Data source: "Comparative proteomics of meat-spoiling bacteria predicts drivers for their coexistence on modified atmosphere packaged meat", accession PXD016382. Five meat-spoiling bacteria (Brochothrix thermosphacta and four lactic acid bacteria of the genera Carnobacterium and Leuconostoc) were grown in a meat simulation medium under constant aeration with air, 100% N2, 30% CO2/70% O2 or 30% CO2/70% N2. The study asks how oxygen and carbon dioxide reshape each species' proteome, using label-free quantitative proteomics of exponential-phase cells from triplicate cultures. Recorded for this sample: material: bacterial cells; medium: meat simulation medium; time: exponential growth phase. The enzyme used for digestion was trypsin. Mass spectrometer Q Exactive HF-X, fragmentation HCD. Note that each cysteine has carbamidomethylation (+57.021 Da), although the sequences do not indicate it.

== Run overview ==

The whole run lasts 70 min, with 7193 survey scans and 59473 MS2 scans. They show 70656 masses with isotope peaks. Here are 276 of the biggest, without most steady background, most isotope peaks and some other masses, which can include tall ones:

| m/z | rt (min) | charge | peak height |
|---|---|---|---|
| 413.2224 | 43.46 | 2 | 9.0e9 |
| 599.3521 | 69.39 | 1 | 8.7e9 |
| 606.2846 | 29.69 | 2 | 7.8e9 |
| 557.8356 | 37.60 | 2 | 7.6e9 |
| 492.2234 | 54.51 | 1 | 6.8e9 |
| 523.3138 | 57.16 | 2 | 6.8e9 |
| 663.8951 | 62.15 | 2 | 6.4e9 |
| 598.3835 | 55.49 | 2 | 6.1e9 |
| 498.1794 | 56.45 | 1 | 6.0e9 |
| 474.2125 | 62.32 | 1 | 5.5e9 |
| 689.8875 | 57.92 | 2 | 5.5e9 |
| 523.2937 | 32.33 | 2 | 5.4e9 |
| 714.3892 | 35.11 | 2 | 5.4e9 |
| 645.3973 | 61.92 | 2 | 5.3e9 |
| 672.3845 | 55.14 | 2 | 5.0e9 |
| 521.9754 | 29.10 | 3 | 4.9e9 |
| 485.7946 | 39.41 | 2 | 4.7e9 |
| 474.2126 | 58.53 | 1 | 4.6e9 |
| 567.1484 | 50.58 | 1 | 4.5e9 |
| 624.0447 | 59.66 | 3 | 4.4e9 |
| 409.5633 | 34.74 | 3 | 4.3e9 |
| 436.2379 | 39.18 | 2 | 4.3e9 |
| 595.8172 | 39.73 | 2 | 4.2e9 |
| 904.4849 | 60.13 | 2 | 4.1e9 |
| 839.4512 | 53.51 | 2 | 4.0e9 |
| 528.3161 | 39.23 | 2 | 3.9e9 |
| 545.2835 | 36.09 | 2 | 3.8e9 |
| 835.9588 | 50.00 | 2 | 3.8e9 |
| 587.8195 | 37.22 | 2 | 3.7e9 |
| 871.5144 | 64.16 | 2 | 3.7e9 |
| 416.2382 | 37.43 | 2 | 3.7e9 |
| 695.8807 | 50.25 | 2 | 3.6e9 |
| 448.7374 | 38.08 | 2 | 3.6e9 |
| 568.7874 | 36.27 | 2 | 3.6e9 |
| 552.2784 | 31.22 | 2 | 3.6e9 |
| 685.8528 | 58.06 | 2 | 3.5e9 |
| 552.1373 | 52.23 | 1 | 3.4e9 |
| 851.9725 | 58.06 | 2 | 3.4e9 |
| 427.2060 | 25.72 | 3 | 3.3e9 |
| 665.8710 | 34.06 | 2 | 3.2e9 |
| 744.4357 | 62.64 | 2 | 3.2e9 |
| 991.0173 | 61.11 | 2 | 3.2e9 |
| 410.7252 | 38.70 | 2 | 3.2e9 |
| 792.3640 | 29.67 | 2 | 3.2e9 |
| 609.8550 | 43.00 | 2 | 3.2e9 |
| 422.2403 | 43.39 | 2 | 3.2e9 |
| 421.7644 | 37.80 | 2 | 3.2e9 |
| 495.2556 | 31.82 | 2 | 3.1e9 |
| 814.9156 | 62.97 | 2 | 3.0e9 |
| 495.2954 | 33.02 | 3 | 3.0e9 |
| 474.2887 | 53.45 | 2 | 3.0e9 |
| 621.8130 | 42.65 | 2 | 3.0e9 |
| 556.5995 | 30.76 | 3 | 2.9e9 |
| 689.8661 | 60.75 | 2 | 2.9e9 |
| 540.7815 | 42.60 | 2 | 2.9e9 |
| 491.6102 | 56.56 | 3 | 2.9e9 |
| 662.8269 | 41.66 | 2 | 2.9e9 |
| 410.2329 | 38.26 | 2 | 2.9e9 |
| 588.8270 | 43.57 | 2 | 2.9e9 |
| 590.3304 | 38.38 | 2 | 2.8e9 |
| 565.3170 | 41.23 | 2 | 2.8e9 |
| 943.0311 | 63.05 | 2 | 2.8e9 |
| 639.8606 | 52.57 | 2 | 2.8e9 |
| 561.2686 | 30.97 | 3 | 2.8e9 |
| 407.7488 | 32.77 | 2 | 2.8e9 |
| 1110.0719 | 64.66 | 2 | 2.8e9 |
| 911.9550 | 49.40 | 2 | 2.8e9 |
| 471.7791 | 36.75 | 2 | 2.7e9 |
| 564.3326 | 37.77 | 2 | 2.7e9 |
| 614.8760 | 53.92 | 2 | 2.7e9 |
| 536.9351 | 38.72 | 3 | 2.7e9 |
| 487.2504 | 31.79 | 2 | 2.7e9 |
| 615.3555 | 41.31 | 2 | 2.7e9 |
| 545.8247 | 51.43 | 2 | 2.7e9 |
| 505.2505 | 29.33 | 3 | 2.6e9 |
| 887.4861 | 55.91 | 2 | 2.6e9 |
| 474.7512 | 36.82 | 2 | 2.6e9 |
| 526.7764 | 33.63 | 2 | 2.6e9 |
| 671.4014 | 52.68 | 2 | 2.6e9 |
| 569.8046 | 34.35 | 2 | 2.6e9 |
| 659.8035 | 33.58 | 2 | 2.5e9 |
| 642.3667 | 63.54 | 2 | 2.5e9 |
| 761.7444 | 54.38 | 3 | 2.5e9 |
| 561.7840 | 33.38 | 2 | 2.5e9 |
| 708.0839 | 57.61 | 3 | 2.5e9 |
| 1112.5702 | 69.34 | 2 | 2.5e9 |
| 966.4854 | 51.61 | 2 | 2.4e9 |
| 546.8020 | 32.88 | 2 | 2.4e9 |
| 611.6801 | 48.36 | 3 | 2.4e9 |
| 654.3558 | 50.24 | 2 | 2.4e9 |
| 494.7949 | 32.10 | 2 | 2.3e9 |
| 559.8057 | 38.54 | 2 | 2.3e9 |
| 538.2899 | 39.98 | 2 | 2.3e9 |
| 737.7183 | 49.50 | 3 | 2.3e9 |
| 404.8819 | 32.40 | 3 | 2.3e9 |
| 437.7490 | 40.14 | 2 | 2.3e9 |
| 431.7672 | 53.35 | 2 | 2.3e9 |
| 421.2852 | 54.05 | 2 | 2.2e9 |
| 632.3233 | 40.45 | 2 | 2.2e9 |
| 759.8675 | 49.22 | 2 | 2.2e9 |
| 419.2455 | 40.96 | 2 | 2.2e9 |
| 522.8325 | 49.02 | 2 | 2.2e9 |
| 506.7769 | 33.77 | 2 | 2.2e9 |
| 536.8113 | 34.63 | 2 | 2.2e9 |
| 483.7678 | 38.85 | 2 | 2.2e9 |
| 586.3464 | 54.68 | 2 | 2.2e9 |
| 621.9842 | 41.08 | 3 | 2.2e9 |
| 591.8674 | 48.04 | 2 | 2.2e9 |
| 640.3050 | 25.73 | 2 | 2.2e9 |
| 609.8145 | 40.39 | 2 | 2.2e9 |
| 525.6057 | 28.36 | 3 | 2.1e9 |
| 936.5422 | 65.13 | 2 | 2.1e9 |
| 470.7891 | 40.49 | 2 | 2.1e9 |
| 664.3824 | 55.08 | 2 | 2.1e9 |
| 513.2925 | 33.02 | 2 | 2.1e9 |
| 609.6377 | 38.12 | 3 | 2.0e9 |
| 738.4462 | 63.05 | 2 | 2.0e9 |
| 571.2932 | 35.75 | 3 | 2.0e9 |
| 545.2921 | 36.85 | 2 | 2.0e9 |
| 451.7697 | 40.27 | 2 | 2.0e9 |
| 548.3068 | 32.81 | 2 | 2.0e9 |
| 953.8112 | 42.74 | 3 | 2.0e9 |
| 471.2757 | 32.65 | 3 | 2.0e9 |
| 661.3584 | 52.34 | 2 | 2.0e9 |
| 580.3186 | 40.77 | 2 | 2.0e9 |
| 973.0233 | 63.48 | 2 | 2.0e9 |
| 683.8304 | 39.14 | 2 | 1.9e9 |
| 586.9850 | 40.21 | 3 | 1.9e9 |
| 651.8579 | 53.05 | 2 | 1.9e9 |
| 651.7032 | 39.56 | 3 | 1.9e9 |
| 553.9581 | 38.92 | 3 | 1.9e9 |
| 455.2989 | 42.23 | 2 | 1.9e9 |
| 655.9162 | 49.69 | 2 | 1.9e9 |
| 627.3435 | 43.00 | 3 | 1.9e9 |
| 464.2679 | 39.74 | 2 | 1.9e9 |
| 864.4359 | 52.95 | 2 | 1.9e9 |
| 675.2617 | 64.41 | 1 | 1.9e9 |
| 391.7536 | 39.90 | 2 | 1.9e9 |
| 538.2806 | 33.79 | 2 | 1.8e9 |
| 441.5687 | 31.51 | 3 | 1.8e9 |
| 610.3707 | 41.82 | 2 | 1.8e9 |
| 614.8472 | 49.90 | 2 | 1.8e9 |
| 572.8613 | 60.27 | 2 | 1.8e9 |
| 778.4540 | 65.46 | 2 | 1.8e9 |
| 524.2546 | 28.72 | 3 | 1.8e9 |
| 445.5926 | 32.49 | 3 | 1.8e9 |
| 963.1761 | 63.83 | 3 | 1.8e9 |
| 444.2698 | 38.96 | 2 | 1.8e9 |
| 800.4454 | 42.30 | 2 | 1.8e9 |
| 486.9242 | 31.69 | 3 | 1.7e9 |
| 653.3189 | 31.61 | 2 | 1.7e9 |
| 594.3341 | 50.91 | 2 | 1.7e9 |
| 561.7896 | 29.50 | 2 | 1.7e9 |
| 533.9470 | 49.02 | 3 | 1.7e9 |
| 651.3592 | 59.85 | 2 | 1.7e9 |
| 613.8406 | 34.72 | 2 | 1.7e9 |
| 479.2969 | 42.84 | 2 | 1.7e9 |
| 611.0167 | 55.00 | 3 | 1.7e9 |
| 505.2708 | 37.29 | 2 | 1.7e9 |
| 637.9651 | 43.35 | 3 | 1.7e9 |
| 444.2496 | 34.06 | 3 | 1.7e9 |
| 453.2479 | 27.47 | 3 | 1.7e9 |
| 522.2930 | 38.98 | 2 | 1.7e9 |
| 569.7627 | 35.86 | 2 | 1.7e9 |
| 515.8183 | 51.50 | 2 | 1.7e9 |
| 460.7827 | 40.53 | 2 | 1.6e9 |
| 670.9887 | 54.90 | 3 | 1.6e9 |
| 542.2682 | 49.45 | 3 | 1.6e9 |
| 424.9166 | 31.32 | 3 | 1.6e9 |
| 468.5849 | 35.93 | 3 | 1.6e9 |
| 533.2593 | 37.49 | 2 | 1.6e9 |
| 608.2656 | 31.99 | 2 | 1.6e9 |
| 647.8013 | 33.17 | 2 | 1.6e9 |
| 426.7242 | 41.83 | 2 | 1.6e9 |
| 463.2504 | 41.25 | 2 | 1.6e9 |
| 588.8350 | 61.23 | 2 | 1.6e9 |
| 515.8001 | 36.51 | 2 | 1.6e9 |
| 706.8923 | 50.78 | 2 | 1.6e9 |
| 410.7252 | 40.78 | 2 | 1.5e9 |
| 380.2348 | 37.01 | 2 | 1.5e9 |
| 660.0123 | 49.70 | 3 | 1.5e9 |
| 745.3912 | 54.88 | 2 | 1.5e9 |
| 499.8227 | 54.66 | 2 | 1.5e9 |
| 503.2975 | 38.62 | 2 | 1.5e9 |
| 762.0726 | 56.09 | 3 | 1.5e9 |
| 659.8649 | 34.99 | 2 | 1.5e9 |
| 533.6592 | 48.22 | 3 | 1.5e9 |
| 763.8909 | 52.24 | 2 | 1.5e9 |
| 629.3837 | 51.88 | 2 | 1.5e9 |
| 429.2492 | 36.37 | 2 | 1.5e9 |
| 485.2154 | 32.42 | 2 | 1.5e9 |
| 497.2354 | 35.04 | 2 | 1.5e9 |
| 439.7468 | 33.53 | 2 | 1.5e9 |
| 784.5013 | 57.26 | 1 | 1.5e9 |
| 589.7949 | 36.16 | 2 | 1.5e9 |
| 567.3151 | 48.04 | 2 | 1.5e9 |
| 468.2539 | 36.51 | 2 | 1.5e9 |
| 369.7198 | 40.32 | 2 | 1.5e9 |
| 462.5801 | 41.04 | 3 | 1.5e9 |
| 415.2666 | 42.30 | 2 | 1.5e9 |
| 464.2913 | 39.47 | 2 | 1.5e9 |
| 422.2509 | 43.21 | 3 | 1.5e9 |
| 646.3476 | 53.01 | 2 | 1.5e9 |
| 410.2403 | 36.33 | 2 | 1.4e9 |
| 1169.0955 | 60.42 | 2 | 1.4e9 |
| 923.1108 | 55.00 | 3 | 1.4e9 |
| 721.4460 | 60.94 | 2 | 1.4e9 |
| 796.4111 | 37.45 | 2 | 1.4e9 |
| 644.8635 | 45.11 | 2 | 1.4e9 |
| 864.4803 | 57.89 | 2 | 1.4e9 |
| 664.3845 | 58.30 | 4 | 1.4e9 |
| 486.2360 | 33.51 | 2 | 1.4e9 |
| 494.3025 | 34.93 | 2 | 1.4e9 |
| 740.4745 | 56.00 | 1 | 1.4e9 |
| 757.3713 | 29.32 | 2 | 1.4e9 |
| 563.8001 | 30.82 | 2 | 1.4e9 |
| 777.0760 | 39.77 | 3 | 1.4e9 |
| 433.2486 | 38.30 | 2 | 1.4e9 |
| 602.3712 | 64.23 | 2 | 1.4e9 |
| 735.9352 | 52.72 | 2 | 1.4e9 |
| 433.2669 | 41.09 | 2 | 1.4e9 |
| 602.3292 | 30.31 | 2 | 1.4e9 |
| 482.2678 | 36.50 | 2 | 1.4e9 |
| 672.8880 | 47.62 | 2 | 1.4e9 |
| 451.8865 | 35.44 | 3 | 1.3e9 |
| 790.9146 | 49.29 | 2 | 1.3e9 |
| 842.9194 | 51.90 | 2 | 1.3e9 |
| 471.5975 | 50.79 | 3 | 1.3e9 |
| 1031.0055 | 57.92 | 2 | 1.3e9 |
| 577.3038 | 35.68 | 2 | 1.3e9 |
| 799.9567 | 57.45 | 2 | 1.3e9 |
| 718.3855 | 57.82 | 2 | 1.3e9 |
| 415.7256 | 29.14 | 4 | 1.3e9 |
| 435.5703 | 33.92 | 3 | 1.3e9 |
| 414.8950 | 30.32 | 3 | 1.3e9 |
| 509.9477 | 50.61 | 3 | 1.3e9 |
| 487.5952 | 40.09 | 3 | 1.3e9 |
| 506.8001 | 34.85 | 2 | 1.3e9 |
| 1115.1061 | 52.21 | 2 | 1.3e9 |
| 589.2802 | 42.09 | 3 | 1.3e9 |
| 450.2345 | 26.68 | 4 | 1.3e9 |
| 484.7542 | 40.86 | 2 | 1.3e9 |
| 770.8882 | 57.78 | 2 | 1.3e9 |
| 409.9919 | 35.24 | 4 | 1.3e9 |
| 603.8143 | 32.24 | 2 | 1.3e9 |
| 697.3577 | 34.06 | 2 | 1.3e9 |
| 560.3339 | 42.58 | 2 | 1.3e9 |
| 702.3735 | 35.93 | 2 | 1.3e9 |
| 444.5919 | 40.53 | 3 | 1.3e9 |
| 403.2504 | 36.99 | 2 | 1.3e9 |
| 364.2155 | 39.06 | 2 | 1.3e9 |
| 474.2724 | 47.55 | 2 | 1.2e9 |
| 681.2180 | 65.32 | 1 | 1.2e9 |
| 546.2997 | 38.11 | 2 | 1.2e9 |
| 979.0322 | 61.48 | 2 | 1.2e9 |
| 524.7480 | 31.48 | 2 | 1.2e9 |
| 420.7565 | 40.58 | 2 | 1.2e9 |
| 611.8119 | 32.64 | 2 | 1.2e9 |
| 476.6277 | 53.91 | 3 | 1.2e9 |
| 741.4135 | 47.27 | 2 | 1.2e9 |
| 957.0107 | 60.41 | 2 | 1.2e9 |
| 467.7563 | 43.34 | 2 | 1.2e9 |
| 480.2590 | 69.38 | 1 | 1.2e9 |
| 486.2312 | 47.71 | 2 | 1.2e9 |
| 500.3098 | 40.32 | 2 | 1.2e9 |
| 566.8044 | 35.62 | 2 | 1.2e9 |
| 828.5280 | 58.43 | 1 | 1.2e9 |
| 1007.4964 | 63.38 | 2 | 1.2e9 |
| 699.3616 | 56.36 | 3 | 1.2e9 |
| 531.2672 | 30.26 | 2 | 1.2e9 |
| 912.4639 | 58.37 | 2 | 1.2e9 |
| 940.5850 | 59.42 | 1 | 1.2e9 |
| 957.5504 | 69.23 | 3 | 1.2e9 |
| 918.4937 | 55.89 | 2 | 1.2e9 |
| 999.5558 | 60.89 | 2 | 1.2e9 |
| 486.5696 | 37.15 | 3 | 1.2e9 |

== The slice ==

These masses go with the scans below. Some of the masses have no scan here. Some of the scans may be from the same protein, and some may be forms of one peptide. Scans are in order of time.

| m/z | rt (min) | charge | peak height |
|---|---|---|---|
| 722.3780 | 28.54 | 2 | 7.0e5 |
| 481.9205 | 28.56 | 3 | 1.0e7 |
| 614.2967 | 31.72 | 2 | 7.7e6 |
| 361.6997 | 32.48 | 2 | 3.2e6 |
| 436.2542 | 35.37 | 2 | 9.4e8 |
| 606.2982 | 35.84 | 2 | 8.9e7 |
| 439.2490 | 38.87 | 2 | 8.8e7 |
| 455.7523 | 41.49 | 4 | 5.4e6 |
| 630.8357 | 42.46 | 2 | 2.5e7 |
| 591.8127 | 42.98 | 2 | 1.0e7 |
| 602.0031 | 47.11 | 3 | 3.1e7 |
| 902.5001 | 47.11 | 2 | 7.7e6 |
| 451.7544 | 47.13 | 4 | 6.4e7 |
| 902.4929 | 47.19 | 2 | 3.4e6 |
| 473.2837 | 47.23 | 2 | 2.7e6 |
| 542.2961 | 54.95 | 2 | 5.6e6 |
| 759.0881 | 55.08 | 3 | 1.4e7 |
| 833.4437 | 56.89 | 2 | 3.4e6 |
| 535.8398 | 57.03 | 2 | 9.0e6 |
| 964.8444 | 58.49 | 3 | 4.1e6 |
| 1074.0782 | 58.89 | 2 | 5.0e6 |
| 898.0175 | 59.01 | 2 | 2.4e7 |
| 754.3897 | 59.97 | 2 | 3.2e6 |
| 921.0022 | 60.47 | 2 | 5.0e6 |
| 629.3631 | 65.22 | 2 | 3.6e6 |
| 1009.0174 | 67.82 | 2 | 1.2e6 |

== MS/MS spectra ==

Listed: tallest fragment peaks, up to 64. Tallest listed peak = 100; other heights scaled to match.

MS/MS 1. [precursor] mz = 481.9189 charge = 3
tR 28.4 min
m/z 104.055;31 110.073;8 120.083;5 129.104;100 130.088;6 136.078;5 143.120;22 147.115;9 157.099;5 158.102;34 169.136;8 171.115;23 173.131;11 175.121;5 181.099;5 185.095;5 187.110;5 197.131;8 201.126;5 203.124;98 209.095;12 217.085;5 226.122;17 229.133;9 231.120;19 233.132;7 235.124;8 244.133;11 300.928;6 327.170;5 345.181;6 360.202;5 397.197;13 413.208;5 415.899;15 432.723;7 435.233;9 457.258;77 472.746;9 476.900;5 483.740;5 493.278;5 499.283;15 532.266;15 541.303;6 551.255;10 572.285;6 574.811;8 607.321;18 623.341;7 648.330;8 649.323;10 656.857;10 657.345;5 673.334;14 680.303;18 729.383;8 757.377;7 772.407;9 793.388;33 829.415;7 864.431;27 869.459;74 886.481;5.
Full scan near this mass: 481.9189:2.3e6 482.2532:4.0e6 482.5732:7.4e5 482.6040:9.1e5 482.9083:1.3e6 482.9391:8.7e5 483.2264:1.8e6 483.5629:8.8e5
Best candidate: MVTDKPVTDPQGR
How sure: confident, 99%
From: Gluconokinase (gntK, A0A7Z8CZ53)
Peak identities: 104.055 [Imm-M], 169.136 [int(PV-CO)], 173.131 [int(VT-CO)], 175.121 [y1], 197.131 [int(PV)], 201.126 [int(VT)], 203.124 [a2], 217.085 [int(TD)], 226.122 [int(PQ)], 229.133 [y4^2], 231.120 [b2], 244.133 [int(DK)], 327.170 [int(TDK-H2O)], 345.181 [int(TDK)], 360.202 [y3], 413.208 [int(PVTD)], 435.233 [y8^2], 457.258 [y4], 499.283 [y9^2], 572.285 [y5], 607.321 [y11^2], 656.857 [y12^2], 673.334 [y6], 772.407 [y7], 869.459 [y8]
Likely co-fragmented peptide: VALEM[+15.9949]QEK, 2+, precursor 482.25. Ions: 147.115 [y1], 171.115 [b2], 551.255 [y4], 680.303 [y5], 793.388 [y6], 864.431 [y7]

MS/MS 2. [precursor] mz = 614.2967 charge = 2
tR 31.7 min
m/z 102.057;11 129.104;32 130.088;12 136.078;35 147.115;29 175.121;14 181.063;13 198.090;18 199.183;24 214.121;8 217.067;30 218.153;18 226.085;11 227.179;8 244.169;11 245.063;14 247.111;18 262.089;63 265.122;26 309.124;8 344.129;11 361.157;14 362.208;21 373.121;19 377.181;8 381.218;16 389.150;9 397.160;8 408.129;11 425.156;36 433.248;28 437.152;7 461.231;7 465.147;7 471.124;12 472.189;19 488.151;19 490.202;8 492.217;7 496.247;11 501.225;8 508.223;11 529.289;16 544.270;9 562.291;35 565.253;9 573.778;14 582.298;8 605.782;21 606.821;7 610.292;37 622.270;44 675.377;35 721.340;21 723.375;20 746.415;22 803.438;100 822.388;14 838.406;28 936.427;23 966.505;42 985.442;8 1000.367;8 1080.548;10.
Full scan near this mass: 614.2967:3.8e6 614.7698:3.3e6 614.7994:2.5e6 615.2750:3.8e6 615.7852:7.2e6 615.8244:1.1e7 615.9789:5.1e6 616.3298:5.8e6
Best candidate: M[+15.9949]NYGAIEAGGTK
How sure: confident, 99%
From: Fructokinase (CKN69_05285, A0A2R8A2U8)
Peak identities: 102.057 [Imm-E], 129.104 [y1-H2O], 130.088 [y1-NH3], 136.078 [Imm-Y], 147.115 [y1], 198.090 [b2-CH4SO], 245.063 [b2-NH3], 262.089 [b2], 361.157 [b3-CH4SO], 362.208 [y4], 397.160 [a3], 408.129 [b3-NH3], 425.156 [b3], 433.248 [y5], 465.147 [b4-NH3], 562.291 [y6], 582.298 [prec-CH4SO^2], 605.782 [prec-NH3^2], 675.377 [y7], 746.415 [y8], 803.438 [y9], 966.505 [y10], 1080.548 [y11]
Likely co-fragmented peptide: ENM[+15.9949]DLNDYAK, 2+, precursor 614.77. Ions: 218.153 [y2], 381.218 [y3], 496.247 [y4], 610.292 [y5], 723.375 [y6], 838.406 [y7], 985.442 [y8]

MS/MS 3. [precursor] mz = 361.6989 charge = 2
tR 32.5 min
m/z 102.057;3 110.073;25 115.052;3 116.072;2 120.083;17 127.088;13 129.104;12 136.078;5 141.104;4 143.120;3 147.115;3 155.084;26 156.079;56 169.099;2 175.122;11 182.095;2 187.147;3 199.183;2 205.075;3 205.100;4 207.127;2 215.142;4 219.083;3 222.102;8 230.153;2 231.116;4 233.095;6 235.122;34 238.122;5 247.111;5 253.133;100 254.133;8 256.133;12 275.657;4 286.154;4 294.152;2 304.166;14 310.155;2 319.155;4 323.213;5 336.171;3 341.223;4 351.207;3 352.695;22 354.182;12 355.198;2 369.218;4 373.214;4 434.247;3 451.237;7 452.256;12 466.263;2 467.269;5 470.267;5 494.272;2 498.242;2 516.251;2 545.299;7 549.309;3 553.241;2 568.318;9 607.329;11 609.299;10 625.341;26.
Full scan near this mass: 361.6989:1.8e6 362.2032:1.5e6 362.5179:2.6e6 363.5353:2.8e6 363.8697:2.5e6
Best candidate: unknown

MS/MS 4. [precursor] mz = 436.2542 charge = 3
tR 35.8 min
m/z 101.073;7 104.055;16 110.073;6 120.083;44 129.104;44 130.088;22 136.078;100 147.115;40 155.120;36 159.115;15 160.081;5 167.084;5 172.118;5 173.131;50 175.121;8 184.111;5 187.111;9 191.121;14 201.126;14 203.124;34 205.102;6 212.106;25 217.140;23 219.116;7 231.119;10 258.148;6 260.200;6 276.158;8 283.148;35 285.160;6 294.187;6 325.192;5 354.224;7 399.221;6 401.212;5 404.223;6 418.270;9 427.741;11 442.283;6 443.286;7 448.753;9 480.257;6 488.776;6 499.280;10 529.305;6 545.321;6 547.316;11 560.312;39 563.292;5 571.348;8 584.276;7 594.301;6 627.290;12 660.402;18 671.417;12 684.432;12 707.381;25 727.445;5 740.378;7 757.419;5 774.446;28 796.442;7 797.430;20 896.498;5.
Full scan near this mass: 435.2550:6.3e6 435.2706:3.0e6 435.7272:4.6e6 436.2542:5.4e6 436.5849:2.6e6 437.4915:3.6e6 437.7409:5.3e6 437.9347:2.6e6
Best candidate: unidentified

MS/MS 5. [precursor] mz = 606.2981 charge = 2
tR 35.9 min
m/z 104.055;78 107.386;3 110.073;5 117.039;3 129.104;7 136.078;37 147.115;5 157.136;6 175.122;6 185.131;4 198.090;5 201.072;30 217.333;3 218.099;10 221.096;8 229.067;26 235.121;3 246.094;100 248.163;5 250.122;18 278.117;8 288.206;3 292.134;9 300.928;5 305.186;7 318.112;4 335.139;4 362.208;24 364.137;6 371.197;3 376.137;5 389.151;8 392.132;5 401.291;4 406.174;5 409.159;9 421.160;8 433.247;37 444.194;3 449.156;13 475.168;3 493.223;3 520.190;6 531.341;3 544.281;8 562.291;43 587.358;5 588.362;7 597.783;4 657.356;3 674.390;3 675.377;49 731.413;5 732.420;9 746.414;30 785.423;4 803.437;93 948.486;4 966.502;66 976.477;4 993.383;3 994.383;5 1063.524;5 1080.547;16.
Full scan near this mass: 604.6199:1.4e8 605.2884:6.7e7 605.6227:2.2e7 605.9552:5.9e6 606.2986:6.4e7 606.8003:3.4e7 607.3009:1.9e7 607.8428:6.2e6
Relative to scan 2, this peptide measures about 16.00 Da lighter. The peaks in common include that scan's y4, y5, y6, y7, y8, y9, y10 and y11. Shifted by that mass: scan 2's b2 to 246.094, b3 to 409.159.
Best candidate: MNYGAIEAGGTK
How sure: confident, 99%
From: Fructokinase (CKN69_05285, A0A2R8A2U8)
Peak identities: 104.055 [Imm-M], 129.104 [y1-H2O], 136.078 [Imm-Y], 147.115 [y1], 157.136 [int(AI-CO)], 185.131 [int(AI)], 218.099 [a2], 221.096 [int(YG)], 229.067 [b2-NH3], 246.094 [b2], 248.163 [y2], 250.122 [int(NY-CO)], 278.117 [int(NY)], 292.134 [int(YGA)], 305.186 [y3], 335.139 [int(NYG)], 362.208 [y4], 371.197 [int(GAIE)], 392.132 [b3-NH3], 409.159 [b3], 433.247 [y5], 449.156 [b4-NH3], 520.190 [b5-NH3], 544.281 [y6-H2O], 562.291 [y6], 597.783 [prec-NH3^2], 675.377 [y7], 746.414 [y8], 785.423 [y9-H2O], 803.437 [y9], 948.486 [y10-H2O], 966.502 [y10], 1063.524 [y11-NH3], 1080.547 [y11]

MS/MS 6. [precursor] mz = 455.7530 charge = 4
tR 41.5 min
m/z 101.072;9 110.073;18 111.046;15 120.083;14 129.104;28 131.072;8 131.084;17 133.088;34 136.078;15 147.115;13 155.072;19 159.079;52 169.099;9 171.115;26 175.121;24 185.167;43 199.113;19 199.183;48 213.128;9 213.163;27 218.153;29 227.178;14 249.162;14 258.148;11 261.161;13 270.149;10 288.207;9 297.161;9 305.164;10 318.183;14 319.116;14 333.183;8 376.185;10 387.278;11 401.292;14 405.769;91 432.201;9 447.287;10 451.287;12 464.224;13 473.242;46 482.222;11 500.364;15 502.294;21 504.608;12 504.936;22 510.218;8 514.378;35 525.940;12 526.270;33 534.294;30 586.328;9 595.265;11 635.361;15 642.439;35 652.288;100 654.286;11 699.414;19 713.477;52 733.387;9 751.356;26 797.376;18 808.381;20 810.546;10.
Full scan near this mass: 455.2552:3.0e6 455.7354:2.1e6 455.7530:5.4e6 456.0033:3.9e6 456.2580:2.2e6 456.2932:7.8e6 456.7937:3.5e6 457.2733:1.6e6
Best candidate: LLQGFGHPEM[+15.9949]GHILVR
How sure: fairly confident, 90%
From: Fructokinase (CKN69_05285, A0A2R8A2U8)
Peak identities: 101.072 [Imm-Q], 110.073 [Imm-H], 120.083 [Imm-F], 175.121 [y1], 199.183 [a2], 227.178 [b2], 387.278 [y3], 500.364 [y4], 502.294 [y9-CH4SO^2], 534.294 [y9^2], 733.387 [y13^2]
Likely co-fragmented peptide: TPAQIILR, 2+, precursor 456.29. Ions: 199.113 [b2], 270.149 [b3], 288.207 [y2], 401.292 [y3], 514.378 [y4], 642.439 [y5], 713.477 [y6]

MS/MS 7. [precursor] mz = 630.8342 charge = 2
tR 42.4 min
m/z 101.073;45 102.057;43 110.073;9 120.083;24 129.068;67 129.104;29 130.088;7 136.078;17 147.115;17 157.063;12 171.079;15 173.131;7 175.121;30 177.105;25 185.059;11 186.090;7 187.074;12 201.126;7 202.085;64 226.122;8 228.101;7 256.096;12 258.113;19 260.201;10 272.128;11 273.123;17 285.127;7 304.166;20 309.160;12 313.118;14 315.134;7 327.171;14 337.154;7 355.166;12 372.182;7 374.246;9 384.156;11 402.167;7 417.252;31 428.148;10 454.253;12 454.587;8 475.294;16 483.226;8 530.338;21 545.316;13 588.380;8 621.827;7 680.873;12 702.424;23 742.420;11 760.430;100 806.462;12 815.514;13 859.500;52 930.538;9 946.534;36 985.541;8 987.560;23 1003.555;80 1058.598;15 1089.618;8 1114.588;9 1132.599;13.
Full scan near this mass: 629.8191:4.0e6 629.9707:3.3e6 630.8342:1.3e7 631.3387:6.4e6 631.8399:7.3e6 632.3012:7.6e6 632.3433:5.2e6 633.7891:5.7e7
Best candidate: QGSVDEAVNTIK
How sure: leaning, 80%
Other contenders: QGSVEDAVNTIK (doubtful, 10%)
From: NADP-dependent malic enzyme (MX635_12585, A0AAW8RCL9), if the peptide is right
Peak identities, assuming the first: 101.073 [a1], 102.057 [Imm-E], 129.104 [y1-H2O], 130.088 [y1-NH3], 147.115 [y1], 186.090 [b2], 256.096 [b3-NH3], 260.201 [y2], 273.123 [b3], 355.166 [b4-NH3], 475.294 [y4], 621.827 [prec-H2O^2], 1114.588 [y11-H2O], 1132.599 [y11]

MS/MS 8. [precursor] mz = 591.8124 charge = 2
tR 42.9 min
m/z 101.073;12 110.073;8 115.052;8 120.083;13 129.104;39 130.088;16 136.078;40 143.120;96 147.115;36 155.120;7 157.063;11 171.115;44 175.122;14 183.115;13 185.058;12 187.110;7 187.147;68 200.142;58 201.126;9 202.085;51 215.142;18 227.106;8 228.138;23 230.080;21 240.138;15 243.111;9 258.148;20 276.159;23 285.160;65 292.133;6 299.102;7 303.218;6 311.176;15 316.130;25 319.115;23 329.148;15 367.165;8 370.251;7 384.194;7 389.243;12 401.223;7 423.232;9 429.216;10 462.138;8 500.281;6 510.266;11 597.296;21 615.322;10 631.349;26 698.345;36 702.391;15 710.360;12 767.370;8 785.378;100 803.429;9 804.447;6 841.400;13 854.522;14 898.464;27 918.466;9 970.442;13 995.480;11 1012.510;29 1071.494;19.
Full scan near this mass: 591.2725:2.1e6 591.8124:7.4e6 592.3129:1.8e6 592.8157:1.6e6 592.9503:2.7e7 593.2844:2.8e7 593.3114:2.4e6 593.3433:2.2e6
Best candidate: GLNLSTSSFEK
How sure: confident, 99%
From: Pentapeptide repeat-containing protein (CKN69_12310, A0A7Z8G3Y0)
Peak identities: 120.083 [Imm-F], 129.104 [y1-H2O], 130.088 [y1-NH3], 143.120 [a2], 147.115 [y1], 171.115 [b2], 183.115 [int(LS-H2O)], 200.142 [int(LN-CO)], 201.126 [int(LS)], 228.138 [int(LN)], 258.148 [y2-H2O], 276.159 [y2], 285.160 [b3], 423.232 [y3], 510.266 [y4], 597.296 [y5], 698.345 [y6], 767.370 [y7-H2O], 785.378 [y7], 898.464 [y8], 995.480 [y9-NH3], 1012.510 [y9]

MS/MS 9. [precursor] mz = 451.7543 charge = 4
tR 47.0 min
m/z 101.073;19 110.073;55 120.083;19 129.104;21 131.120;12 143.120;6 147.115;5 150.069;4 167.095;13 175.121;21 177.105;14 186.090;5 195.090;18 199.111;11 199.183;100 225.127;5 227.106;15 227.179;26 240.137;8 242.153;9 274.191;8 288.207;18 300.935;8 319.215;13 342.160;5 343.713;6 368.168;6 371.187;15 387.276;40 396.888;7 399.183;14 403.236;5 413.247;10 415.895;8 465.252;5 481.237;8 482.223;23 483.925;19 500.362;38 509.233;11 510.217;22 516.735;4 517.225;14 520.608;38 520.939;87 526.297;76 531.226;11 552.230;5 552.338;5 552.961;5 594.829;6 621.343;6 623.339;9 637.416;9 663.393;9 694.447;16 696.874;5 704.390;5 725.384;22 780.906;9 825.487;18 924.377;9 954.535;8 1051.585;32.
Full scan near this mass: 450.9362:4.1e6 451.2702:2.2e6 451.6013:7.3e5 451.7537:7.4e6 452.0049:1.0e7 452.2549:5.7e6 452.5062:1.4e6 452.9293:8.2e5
Relative to scan 6, this peptide measures about 15.99 Da lighter. The peaks in common include that scan's b2, y1, y3 and y4. Shifted by that mass, divided by the ion's charge: that scan's y9^2 to 526.297, y13^2 to 725.384.
Best candidate: LLQGFGHPEMGHILVR
How sure: confident, 99%
From: Fructokinase (CKN69_05285, A0A2R8A2U8)
Peak identities: 101.073 [Imm-Q], 110.073 [Imm-H], 120.083 [Imm-F], 167.095 [int(GH-CO)], 175.121 [y1], 186.090 [int(QG)], 195.090 [int(GH)], 199.111 [int(PE-CO)], 199.183 [a2], 227.106 [int(PE)], 227.179 [b2], 242.153 [int(LQ)], 274.191 [y2], 319.215 [y5^2], 342.160 [int(FGH)], 387.276 [y3], 396.888 [y10^3], 399.183 [int(GFGH)], 413.247 [y7^2], 415.895 [y11^3], 483.925 [y13^3], 500.362 [y4], 526.297 [y9^2], 552.230 [int(PEMGH)], 594.829 [y10^2], 623.339 [y11^2], 694.447 [y6], 696.874 [y12^2], 725.384 [y13^2], 780.906 [y14-NH3^2], 825.487 [y7], 954.535 [y8], 1051.585 [y9]

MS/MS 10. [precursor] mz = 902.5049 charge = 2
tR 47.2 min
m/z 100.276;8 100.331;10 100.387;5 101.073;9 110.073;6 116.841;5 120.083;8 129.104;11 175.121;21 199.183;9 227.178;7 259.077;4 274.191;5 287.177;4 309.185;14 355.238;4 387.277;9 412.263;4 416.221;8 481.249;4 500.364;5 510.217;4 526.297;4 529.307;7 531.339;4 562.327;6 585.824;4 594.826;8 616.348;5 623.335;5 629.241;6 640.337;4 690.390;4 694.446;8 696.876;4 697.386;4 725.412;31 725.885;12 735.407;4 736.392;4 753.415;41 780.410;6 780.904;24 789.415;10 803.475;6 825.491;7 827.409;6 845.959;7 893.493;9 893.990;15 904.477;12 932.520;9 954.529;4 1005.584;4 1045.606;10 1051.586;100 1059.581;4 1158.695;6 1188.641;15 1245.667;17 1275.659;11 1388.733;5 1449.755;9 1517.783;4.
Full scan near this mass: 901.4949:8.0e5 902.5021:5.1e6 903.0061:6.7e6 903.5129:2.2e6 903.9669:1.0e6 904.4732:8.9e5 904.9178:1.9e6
Same neutral mass as scan 9, at another charge and at about the same time. The peaks in common include that scan's y6, y7, y8, y9, y9^2, y10^2, y11^2 and y12^2.
Best candidate: LLQGFGHPEMGHILVR
How sure: confident, 99%
From: Fructokinase (CKN69_05285, A0A2R8A2U8)
Peak identities: 101.073 [Imm-Q], 110.073 [Imm-H], 120.083 [Imm-F], 175.121 [y1], 199.183 [a2], 227.178 [b2], 274.191 [y2], 355.238 [b3], 387.277 [y3], 412.263 [b4], 481.249 [b9-H2O^2], 500.364 [y4], 526.297 [y9^2], 585.824 [y10-H2O^2], 594.826 [y10^2], 616.348 [b6], 623.335 [y11^2], 694.446 [y6], 696.876 [y12^2], 735.407 [b7-H2O], 736.392 [b7-NH3], 753.415 [b7], 780.410 [y14-H2O^2], 780.904 [y14-NH3^2], 789.415 [y14^2], 825.491 [y7], 845.959 [y15^2], 893.493 [prec-H2O^2], 893.990 [prec-NH3^2], 954.529 [y8], 1051.586 [y9], 1188.641 [y10], 1245.667 [y11], 1449.755 [y13]

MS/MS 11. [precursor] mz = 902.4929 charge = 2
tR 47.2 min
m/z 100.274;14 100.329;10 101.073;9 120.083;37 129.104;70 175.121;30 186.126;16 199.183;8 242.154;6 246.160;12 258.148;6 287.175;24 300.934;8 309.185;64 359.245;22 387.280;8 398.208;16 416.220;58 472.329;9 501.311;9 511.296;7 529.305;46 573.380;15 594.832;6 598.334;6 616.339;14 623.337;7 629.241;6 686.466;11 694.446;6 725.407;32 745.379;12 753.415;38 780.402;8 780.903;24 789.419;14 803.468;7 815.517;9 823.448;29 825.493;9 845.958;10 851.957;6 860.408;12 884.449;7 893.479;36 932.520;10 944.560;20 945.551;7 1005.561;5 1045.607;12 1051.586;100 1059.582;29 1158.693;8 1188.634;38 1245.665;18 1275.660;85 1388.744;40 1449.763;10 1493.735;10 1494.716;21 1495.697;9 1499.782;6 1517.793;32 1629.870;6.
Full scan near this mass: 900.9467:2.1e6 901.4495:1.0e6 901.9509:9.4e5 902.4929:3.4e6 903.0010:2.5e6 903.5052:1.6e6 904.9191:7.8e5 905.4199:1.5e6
Same neutral mass as scan 9, in a different charge state and at about the same time. The peaks in common include scan 9's y1, y3, y6, y7, y9, y10^2 and y11^2.
Best candidate: LLQGFGHPEMGHILVR
How sure: fairly confident, 90%
From: Fructokinase (CKN69_05285, A0A2R8A2U8)
Peak identities: 101.073 [Imm-Q], 120.083 [Imm-F], 175.121 [y1], 199.183 [a2], 387.280 [y3], 594.832 [y10^2], 623.337 [y11^2], 694.446 [y6], 753.415 [b7], 780.402 [y14-H2O^2], 780.903 [y14-NH3^2], 789.419 [y14^2], 825.493 [y7], 845.958 [y15^2], 1051.586 [y9], 1188.634 [y10], 1245.665 [y11], 1449.763 [y13], 1629.870 [b15]

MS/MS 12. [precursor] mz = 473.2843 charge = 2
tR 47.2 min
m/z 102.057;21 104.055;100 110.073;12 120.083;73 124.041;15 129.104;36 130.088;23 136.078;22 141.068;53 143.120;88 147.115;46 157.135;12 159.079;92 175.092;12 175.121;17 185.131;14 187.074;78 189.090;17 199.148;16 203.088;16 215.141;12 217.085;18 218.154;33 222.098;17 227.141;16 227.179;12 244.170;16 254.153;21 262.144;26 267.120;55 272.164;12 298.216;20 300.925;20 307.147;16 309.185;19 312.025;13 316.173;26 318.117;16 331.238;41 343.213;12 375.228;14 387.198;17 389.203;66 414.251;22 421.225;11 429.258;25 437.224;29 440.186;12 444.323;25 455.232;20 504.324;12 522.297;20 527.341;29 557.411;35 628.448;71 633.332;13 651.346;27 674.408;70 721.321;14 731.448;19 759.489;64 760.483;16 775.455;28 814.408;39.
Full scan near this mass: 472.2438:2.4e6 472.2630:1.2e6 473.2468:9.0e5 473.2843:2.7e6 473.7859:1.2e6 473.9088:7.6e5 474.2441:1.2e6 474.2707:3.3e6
Best candidate: GEMALIIAK
How sure: confident, 99%
From: Cation:proton antiporter (CKN69_05940, A0A2R8A2I2)
Peak identities: 102.057 [Imm-E], 104.055 [Imm-M], 129.104 [y1-H2O], 130.088 [y1-NH3], 147.115 [y1], 159.079 [a2], 187.074 [b2], 218.154 [y2], 298.216 [int(ALI)], 316.173 [int(MAL)], 318.117 [b3], 331.238 [y3], 429.258 [int(MALI)], 444.323 [y4], 557.411 [y5], 628.448 [y6], 759.489 [y7]

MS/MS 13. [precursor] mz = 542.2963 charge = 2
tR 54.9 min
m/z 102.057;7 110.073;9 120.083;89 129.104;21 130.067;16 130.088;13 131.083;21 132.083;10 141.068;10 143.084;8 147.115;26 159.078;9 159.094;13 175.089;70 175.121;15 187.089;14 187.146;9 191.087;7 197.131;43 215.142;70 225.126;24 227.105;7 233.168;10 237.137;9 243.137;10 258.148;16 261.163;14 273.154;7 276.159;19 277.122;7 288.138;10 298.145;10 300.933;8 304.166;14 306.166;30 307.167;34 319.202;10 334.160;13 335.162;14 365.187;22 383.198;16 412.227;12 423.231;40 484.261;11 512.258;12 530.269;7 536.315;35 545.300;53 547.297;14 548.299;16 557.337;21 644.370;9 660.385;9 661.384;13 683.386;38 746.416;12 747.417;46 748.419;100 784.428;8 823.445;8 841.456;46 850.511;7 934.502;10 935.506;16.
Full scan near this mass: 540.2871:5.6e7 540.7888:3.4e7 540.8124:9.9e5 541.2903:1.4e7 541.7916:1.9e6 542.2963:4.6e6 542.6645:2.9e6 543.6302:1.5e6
Best candidate: ELGTFLFEK
How sure: confident, 99%
From: LysR family transcriptional regulator (MX635_09685, A0AAW8RA60)
Peak identities: 102.057 [a1], 120.083 [Imm-F], 129.104 [y1-H2O], 130.088 [y1-NH3], 147.115 [y1], 215.142 [a2], 225.126 [b2-H2O], 243.137 [b2], 258.148 [y2-H2O], 276.159 [y2], 383.198 [b4-H2O], 412.227 [y7-H2O^2], 423.231 [y3], 530.269 [b5-H2O], 536.315 [y4], 683.386 [y5], 784.428 [y6], 823.445 [y7-H2O], 841.456 [y7]

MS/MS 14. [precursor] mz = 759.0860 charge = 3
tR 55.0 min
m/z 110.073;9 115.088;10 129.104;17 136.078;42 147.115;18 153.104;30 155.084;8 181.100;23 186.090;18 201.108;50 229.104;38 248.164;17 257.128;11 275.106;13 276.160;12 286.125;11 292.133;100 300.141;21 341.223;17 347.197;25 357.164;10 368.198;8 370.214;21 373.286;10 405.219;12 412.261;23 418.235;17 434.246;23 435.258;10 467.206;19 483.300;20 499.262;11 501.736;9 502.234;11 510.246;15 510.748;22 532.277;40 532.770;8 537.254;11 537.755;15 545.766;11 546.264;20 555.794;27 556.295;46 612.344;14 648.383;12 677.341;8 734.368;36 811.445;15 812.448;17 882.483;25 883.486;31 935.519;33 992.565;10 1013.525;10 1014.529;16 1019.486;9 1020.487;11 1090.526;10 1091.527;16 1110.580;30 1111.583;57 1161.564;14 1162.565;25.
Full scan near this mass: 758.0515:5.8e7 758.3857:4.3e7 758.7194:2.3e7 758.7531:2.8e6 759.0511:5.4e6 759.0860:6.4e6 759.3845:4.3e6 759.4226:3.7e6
Best candidate: YQIPVGWTTDVNAAALGEIKK selected as M+1
How sure: tentative, 40%
From: Fructokinase (CKN69_05285, A0A2R8A2U8), if the peptide is right
Peak identities: 129.104 [y1-H2O], 136.078 [Imm-Y], 147.115 [y1], 275.106 [b2-NH3], 292.133 [b2], 405.219 [b3], 935.519 [y18^2], 1161.564 [b10], 1162.565 [b10 isotope]

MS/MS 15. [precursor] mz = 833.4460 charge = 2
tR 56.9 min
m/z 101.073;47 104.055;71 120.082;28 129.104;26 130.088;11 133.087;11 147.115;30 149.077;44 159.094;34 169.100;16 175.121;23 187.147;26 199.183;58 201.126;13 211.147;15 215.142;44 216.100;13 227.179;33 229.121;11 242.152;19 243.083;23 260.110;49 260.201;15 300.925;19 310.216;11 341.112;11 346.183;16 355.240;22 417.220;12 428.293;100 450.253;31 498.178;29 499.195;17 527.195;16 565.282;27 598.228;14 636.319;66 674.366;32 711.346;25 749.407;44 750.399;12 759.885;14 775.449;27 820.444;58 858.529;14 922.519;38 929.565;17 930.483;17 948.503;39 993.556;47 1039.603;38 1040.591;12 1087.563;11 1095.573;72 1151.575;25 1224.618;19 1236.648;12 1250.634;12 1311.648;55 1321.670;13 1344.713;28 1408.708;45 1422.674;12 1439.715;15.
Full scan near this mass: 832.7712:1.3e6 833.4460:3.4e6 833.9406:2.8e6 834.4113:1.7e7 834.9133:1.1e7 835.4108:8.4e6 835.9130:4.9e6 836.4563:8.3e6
Best candidate: LLQSEFQAIADFQR
How sure: confident, 99%
From: Gluconokinase (gntK, A0A7Z8CZ53)
Peak identities: 101.073 [Imm-Q], 120.082 [Imm-F], 175.121 [y1], 199.183 [a2], 227.179 [b2], 355.240 [b3], 450.253 [y3], 565.282 [y4], 636.319 [y5], 749.407 [y6], 820.444 [y7], 948.503 [y8], 1095.573 [y9], 1224.618 [y10], 1311.648 [y11], 1422.674 [y12-NH3], 1439.715 [y12]

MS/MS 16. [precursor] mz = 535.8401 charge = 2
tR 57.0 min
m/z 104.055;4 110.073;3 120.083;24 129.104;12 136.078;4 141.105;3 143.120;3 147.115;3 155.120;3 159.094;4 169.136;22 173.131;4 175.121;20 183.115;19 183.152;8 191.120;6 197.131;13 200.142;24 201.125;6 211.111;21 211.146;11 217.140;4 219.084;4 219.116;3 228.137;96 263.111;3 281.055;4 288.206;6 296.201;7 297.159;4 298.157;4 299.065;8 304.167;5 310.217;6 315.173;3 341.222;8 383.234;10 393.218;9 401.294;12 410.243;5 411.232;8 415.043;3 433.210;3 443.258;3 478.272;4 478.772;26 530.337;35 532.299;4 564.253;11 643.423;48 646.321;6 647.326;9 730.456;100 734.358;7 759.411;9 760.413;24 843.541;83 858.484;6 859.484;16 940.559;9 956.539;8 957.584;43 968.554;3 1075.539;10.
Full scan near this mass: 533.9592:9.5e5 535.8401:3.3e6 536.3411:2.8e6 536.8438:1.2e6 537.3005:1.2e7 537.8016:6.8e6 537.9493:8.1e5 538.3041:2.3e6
Best candidate: INLSIELLR
How sure: confident, 99%
From: Pentapeptide repeat-containing protein (CKN69_12310, A0A7Z8G3Y0)
Peak identities: 173.131 [int(LS-CO)], 175.121 [y1], 183.115 [int(LS-H2O)], 200.142 [a2], 201.125 [int(LS)], 211.111 [b2-NH3], 228.137 [b2], 288.206 [y2], 297.159 [int(NLS-H2O)], 315.173 [int(NLS)], 341.222 [b3], 401.294 [y3], 410.243 [b4-H2O], 411.232 [b4-NH3], 443.258 [int(LSIE)], 530.337 [y4], 643.423 [y5], 730.456 [y6], 843.541 [y7], 940.559 [y8-NH3], 957.584 [y8]
Likely co-fragmented peptide: FAWKPLMGIMEER, 3+, precursor 536.62. Ions: 219.116 [b2], 304.167 [y2], 433.210 [y3], 564.253 [y4], 734.358 [y6], 1075.539 [y9]

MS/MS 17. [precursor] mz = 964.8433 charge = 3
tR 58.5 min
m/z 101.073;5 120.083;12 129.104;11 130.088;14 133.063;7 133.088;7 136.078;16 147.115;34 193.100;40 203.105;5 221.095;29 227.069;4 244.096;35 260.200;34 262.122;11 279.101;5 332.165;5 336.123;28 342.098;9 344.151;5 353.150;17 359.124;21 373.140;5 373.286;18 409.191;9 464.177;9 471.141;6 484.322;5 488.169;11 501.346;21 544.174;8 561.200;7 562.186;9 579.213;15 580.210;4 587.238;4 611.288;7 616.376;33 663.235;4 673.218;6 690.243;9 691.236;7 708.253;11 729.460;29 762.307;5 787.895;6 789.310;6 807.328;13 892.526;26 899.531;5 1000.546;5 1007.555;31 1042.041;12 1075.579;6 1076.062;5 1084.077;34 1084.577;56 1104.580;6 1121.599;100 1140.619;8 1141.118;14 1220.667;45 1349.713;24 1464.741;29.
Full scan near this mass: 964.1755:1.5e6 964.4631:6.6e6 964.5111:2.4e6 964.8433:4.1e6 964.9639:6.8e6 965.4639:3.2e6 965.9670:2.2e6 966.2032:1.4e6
Best candidate: TTFNFLPTGDLYQVEHQGIQLNQVK selected as M+2
How sure: tentative, 55%
From: Cellobiose phosphorylase (MX635_02795, A0AAW8R793), if the peptide is right
Peak identities: 101.073 [Imm-Q], 120.083 [Imm-F], 129.104 [y1-H2O], 130.088 [y1-NH3], 136.078 [Imm-Y], 147.115 [y1], 203.105 [b2], 332.165 [b3-H2O], 611.288 [b5], 1084.077 [y19^2], 1084.577 [y19^2 isotope], 1140.619 [y20^2], 1141.118 [y20^2 isotope]

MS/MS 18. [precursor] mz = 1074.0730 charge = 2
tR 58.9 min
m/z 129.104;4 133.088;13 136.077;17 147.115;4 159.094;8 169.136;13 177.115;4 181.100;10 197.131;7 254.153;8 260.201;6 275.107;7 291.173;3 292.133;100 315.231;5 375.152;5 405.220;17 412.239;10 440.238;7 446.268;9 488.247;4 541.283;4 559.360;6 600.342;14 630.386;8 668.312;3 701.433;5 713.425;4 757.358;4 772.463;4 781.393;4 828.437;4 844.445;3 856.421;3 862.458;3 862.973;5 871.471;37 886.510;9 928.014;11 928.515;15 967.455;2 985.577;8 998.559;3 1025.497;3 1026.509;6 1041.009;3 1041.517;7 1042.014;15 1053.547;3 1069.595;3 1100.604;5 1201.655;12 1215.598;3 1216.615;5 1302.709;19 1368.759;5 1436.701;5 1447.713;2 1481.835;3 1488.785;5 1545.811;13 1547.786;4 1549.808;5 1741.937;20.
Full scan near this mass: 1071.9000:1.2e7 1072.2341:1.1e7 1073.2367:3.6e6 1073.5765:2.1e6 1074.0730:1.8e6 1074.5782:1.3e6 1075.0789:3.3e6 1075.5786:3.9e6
Best candidate: YQIPVGWTTDVNAAALGEIK selected as M+1
How sure: fairly confident, 90%
Peak identities: 129.104 [y1-H2O], 136.077 [Imm-Y], 147.115 [y1], 159.094 [Imm-W], 169.136 [int(PV-CO)], 197.131 [int(PV)], 254.153 [int(PVG)], 260.201 [y2], 275.107 [b2-NH3], 292.133 [b2], 405.220 [b3], 440.238 [int(PVGW)], 446.268 [y4], 541.283 [int(PVGWT)], 559.360 [y5], 630.386 [y6], 701.433 [y7], 772.463 [y8], 844.445 [b7], 862.458 [y17-H2O^2], 871.471 [y17^2], 886.510 [y9], 928.014 [y18^2], 928.515 [y18^2 isotope], 985.577 [y10], 1100.604 [y11], 1201.655 [y12], 1302.709 [y13], 1488.785 [y14], 1545.811 [y15], 1741.937 [y17]

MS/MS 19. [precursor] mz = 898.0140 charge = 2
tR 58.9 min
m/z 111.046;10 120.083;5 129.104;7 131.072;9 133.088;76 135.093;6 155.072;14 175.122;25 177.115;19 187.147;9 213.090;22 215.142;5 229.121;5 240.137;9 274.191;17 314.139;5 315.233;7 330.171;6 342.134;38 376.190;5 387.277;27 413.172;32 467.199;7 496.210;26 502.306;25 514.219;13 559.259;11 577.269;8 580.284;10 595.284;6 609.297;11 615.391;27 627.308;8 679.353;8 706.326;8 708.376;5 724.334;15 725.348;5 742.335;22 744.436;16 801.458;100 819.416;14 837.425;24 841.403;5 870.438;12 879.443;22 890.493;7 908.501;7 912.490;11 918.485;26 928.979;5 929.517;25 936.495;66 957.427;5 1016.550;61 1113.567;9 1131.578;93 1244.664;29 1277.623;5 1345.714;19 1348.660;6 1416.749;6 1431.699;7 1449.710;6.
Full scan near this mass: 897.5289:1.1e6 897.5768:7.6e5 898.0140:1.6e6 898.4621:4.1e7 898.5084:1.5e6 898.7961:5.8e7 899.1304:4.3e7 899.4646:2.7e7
Best candidate: unidentified

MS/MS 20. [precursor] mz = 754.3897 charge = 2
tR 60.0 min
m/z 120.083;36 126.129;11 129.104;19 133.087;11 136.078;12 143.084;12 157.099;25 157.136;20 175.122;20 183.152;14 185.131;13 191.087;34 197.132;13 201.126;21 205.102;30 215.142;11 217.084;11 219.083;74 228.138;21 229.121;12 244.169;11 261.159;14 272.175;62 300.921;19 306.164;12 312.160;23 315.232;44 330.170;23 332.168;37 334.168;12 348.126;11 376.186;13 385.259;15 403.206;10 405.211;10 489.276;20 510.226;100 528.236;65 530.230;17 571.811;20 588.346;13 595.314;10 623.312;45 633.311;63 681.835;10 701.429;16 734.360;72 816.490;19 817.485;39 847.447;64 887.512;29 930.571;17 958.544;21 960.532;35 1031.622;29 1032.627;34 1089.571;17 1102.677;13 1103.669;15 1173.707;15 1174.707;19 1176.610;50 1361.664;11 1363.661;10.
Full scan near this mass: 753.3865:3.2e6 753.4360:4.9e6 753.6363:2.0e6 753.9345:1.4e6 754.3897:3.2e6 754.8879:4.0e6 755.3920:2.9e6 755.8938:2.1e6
Best candidate: SMISELLTPTEMR
How sure: confident, 99%
From: Cellobiose phosphorylase (MX635_02795, A0AAW8R793)
Peak identities: 175.122 [y1], 191.087 [a2], 219.083 [b2], 306.164 [y2], 312.160 [int(ISE-H2O)], 330.170 [int(ISE)], 332.168 [b3], 530.230 [b5-H2O], 633.311 [y5], 734.360 [y6], 847.447 [y7], 960.532 [y8], 1089.571 [y9], 1176.610 [y10]

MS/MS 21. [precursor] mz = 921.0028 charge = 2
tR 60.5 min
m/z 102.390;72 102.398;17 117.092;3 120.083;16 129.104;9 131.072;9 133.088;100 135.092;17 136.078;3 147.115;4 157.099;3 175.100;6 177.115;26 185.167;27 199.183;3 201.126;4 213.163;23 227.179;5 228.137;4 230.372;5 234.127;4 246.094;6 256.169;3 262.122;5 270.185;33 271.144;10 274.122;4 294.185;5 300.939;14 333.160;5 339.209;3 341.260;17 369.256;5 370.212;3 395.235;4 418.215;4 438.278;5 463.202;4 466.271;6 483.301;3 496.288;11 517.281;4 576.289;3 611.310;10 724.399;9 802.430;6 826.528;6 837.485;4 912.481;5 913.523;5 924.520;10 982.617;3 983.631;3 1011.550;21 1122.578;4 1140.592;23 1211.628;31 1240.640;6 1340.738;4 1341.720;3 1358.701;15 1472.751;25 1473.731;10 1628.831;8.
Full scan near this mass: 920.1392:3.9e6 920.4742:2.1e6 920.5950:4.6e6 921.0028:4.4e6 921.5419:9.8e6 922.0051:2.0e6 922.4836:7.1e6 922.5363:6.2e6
Best candidate: IVGVNFAESSILDTTFK
How sure: confident, 99%
From: Pentapeptide repeat-containing protein (CKN69_12310, A0A7Z8G3Y0)
Peak identities: 120.083 [Imm-F], 129.104 [y1-H2O], 147.115 [y1], 185.167 [a2], 213.163 [b2], 256.169 [int(VGV)], 270.185 [b3], 271.144 [int(GVN)], 294.185 [y2], 333.160 [int(NFA)], 341.260 [a4], 369.256 [b4], 370.212 [int(VGVN)], 395.235 [y3], 418.215 [int(GVNF)], 466.271 [b5-NH3], 483.301 [b5], 496.288 [y4], 611.310 [y5], 724.399 [y6], 837.485 [y7], 912.481 [prec-NH3^2], 924.520 [y8], 1011.550 [y9], 1122.578 [y10-H2O], 1140.592 [y10], 1211.628 [y11], 1358.701 [y12], 1472.751 [y13], 1628.831 [y15]

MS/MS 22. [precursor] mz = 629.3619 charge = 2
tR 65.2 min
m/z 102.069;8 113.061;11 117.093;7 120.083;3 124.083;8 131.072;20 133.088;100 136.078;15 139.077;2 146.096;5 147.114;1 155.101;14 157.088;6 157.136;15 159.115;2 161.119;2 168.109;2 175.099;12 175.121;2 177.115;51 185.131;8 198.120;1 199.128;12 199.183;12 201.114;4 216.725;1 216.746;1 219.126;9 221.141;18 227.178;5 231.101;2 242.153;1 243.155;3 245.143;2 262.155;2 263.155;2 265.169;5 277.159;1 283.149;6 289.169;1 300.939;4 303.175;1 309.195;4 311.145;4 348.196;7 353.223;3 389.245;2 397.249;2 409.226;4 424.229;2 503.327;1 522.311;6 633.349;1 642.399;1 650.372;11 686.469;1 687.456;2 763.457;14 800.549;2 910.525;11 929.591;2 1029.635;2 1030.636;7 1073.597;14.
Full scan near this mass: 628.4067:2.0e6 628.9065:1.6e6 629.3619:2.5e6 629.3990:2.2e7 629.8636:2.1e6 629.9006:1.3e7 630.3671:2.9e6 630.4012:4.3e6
Best candidate: AIYFLQIFSR
How sure: confident, 99%
From: DNA repair protein RecO (recO, A0AAW8RA36)
Peak identities: 120.083 [Imm-F], 136.078 [Imm-Y], 157.136 [a2], 175.121 [y1], 185.131 [b2], 262.155 [y2], 348.196 [b3], 409.226 [y3], 424.229 [int(IYF)], 522.311 [y4], 633.349 [y5-NH3], 650.372 [y5], 763.457 [y6], 910.525 [y7], 1073.597 [y8]

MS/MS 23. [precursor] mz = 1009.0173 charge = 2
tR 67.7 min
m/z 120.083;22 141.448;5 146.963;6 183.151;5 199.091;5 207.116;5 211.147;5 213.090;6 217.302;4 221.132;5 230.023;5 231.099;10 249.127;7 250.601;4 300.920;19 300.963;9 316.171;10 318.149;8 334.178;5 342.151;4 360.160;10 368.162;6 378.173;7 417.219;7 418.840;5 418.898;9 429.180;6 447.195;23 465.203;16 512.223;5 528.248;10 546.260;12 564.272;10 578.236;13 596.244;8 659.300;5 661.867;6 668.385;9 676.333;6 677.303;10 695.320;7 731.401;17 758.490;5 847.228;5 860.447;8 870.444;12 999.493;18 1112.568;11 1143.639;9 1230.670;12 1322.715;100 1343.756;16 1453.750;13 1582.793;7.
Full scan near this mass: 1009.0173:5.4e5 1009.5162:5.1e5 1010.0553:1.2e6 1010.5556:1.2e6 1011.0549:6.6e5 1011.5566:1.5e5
Best candidate: VSFTEMPLIESDFFNIK
How sure: confident, 99%
From: Pentapeptide repeat-containing protein (CKN69_12310, A0A7Z8G3Y0)
Peak identities: 120.083 [Imm-F], 183.151 [int(PL-CO)], 211.147 [int(PL)], 213.090 [int(TE-H2O)], 221.132 [int(FT-CO)], 231.099 [int(TE)], 249.127 [int(FT)], 316.171 [b3-H2O], 334.178 [b3], 417.219 [b4-H2O], 465.203 [int(SFTE)], 546.260 [b5-H2O], 564.272 [b5], 661.867 [y11^2], 668.385 [y5], 677.303 [b6-H2O], 695.320 [b6], 870.444 [y7], 999.493 [y8], 1112.568 [y9], 1322.715 [y11], 1453.750 [y12], 1582.793 [y13]

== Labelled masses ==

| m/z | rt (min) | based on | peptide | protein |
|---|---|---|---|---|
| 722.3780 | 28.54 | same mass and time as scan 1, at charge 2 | MVTDKPVTDPQGR | gntK |
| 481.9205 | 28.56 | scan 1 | MVTDKPVTDPQGR | gntK |
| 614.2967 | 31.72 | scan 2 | M[+15.9949]NYGAIEAGGTK | Fructokinase (A0A2R8A2U8) |
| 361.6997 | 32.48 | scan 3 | unlabelled | - |
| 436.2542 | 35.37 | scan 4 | unlabelled | - |
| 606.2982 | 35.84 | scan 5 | MNYGAIEAGGTK | Fructokinase (A0A2R8A2U8) |
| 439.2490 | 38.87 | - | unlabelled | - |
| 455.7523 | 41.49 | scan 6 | LLQGFGHPEM[+15.9949]GHILVR | Fructokinase (A0A2R8A2U8) |
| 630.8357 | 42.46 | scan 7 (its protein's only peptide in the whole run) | QGSVDEAVNTIK (uncertain) | NADP-dependent malic enzyme (A0AAW8RCL9), if the peptide is right (rests on one peptide) |
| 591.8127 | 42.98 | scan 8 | GLNLSTSSFEK | Pentapeptide repeat-containing protein (A0A7Z8G3Y0) |
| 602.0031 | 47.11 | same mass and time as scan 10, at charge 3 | LLQGFGHPEMGHILVR | Fructokinase (A0A2R8A2U8) |
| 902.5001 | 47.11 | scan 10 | LLQGFGHPEMGHILVR | Fructokinase (A0A2R8A2U8) |
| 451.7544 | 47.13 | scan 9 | LLQGFGHPEMGHILVR | Fructokinase (A0A2R8A2U8) |
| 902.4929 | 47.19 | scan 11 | LLQGFGHPEMGHILVR | Fructokinase (A0A2R8A2U8) |
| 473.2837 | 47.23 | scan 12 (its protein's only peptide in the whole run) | GEMALIIAK | Cation:proton antiporter (A0A2R8A2I2) (rests on one peptide) |
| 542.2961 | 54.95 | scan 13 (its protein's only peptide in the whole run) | ELGTFLFEK | LysR family transcriptional regulator (A0AAW8RA60) (rests on one peptide) |
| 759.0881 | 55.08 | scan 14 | YQIPVGWTTDVNAAALGEIKK selected as M+1 (only a guess) | Fructokinase (A0A2R8A2U8), if the peptide is right |
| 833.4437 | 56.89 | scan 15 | LLQSEFQAIADFQR | gntK |
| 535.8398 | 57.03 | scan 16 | INLSIELLR | Pentapeptide repeat-containing protein (A0A7Z8G3Y0) |
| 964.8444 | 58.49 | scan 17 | TTFNFLPTGDLYQVEHQGIQLNQVK selected as M+2 (uncertain) | Cellobiose phosphorylase (A0AAW8R793), if the peptide is right |
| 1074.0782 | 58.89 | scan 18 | YQIPVGWTTDVNAAALGEIK selected as M+1 | - |
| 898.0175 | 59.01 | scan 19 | unlabelled | - |
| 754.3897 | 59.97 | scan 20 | SMISELLTPTEMR | Cellobiose phosphorylase (A0AAW8R793) |
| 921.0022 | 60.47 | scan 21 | IVGVNFAESSILDTTFK | Pentapeptide repeat-containing protein (A0A7Z8G3Y0) |
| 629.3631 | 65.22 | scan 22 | AIYFLQIFSR | recO |
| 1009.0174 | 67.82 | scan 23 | VSFTEMPLIESDFFNIK | Pentapeptide repeat-containing protein (A0A7Z8G3Y0) |

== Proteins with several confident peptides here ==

- Scans 1 and 15: 2 peptides of Gluconokinase (gntK, A0A7Z8CZ53). These scans cover residues 269-281 and 495-508 of its 512 residues.
- Scans 2, 5, 6, 9, 10 and 11: 2 peptides of Fructokinase (CKN69_05285, A0A2R8A2U8). These scans cover residues 1-12 and 143-158 of its 285 residues. Scan 14 may belong here too.
- Scans 8, 16, 21 and 23: 4 peptides of Pentapeptide repeat-containing protein (CKN69_12310, A0A7Z8G3Y0). These scans cover residues 99-115, 132-148 and 171-190 of its 211 residues.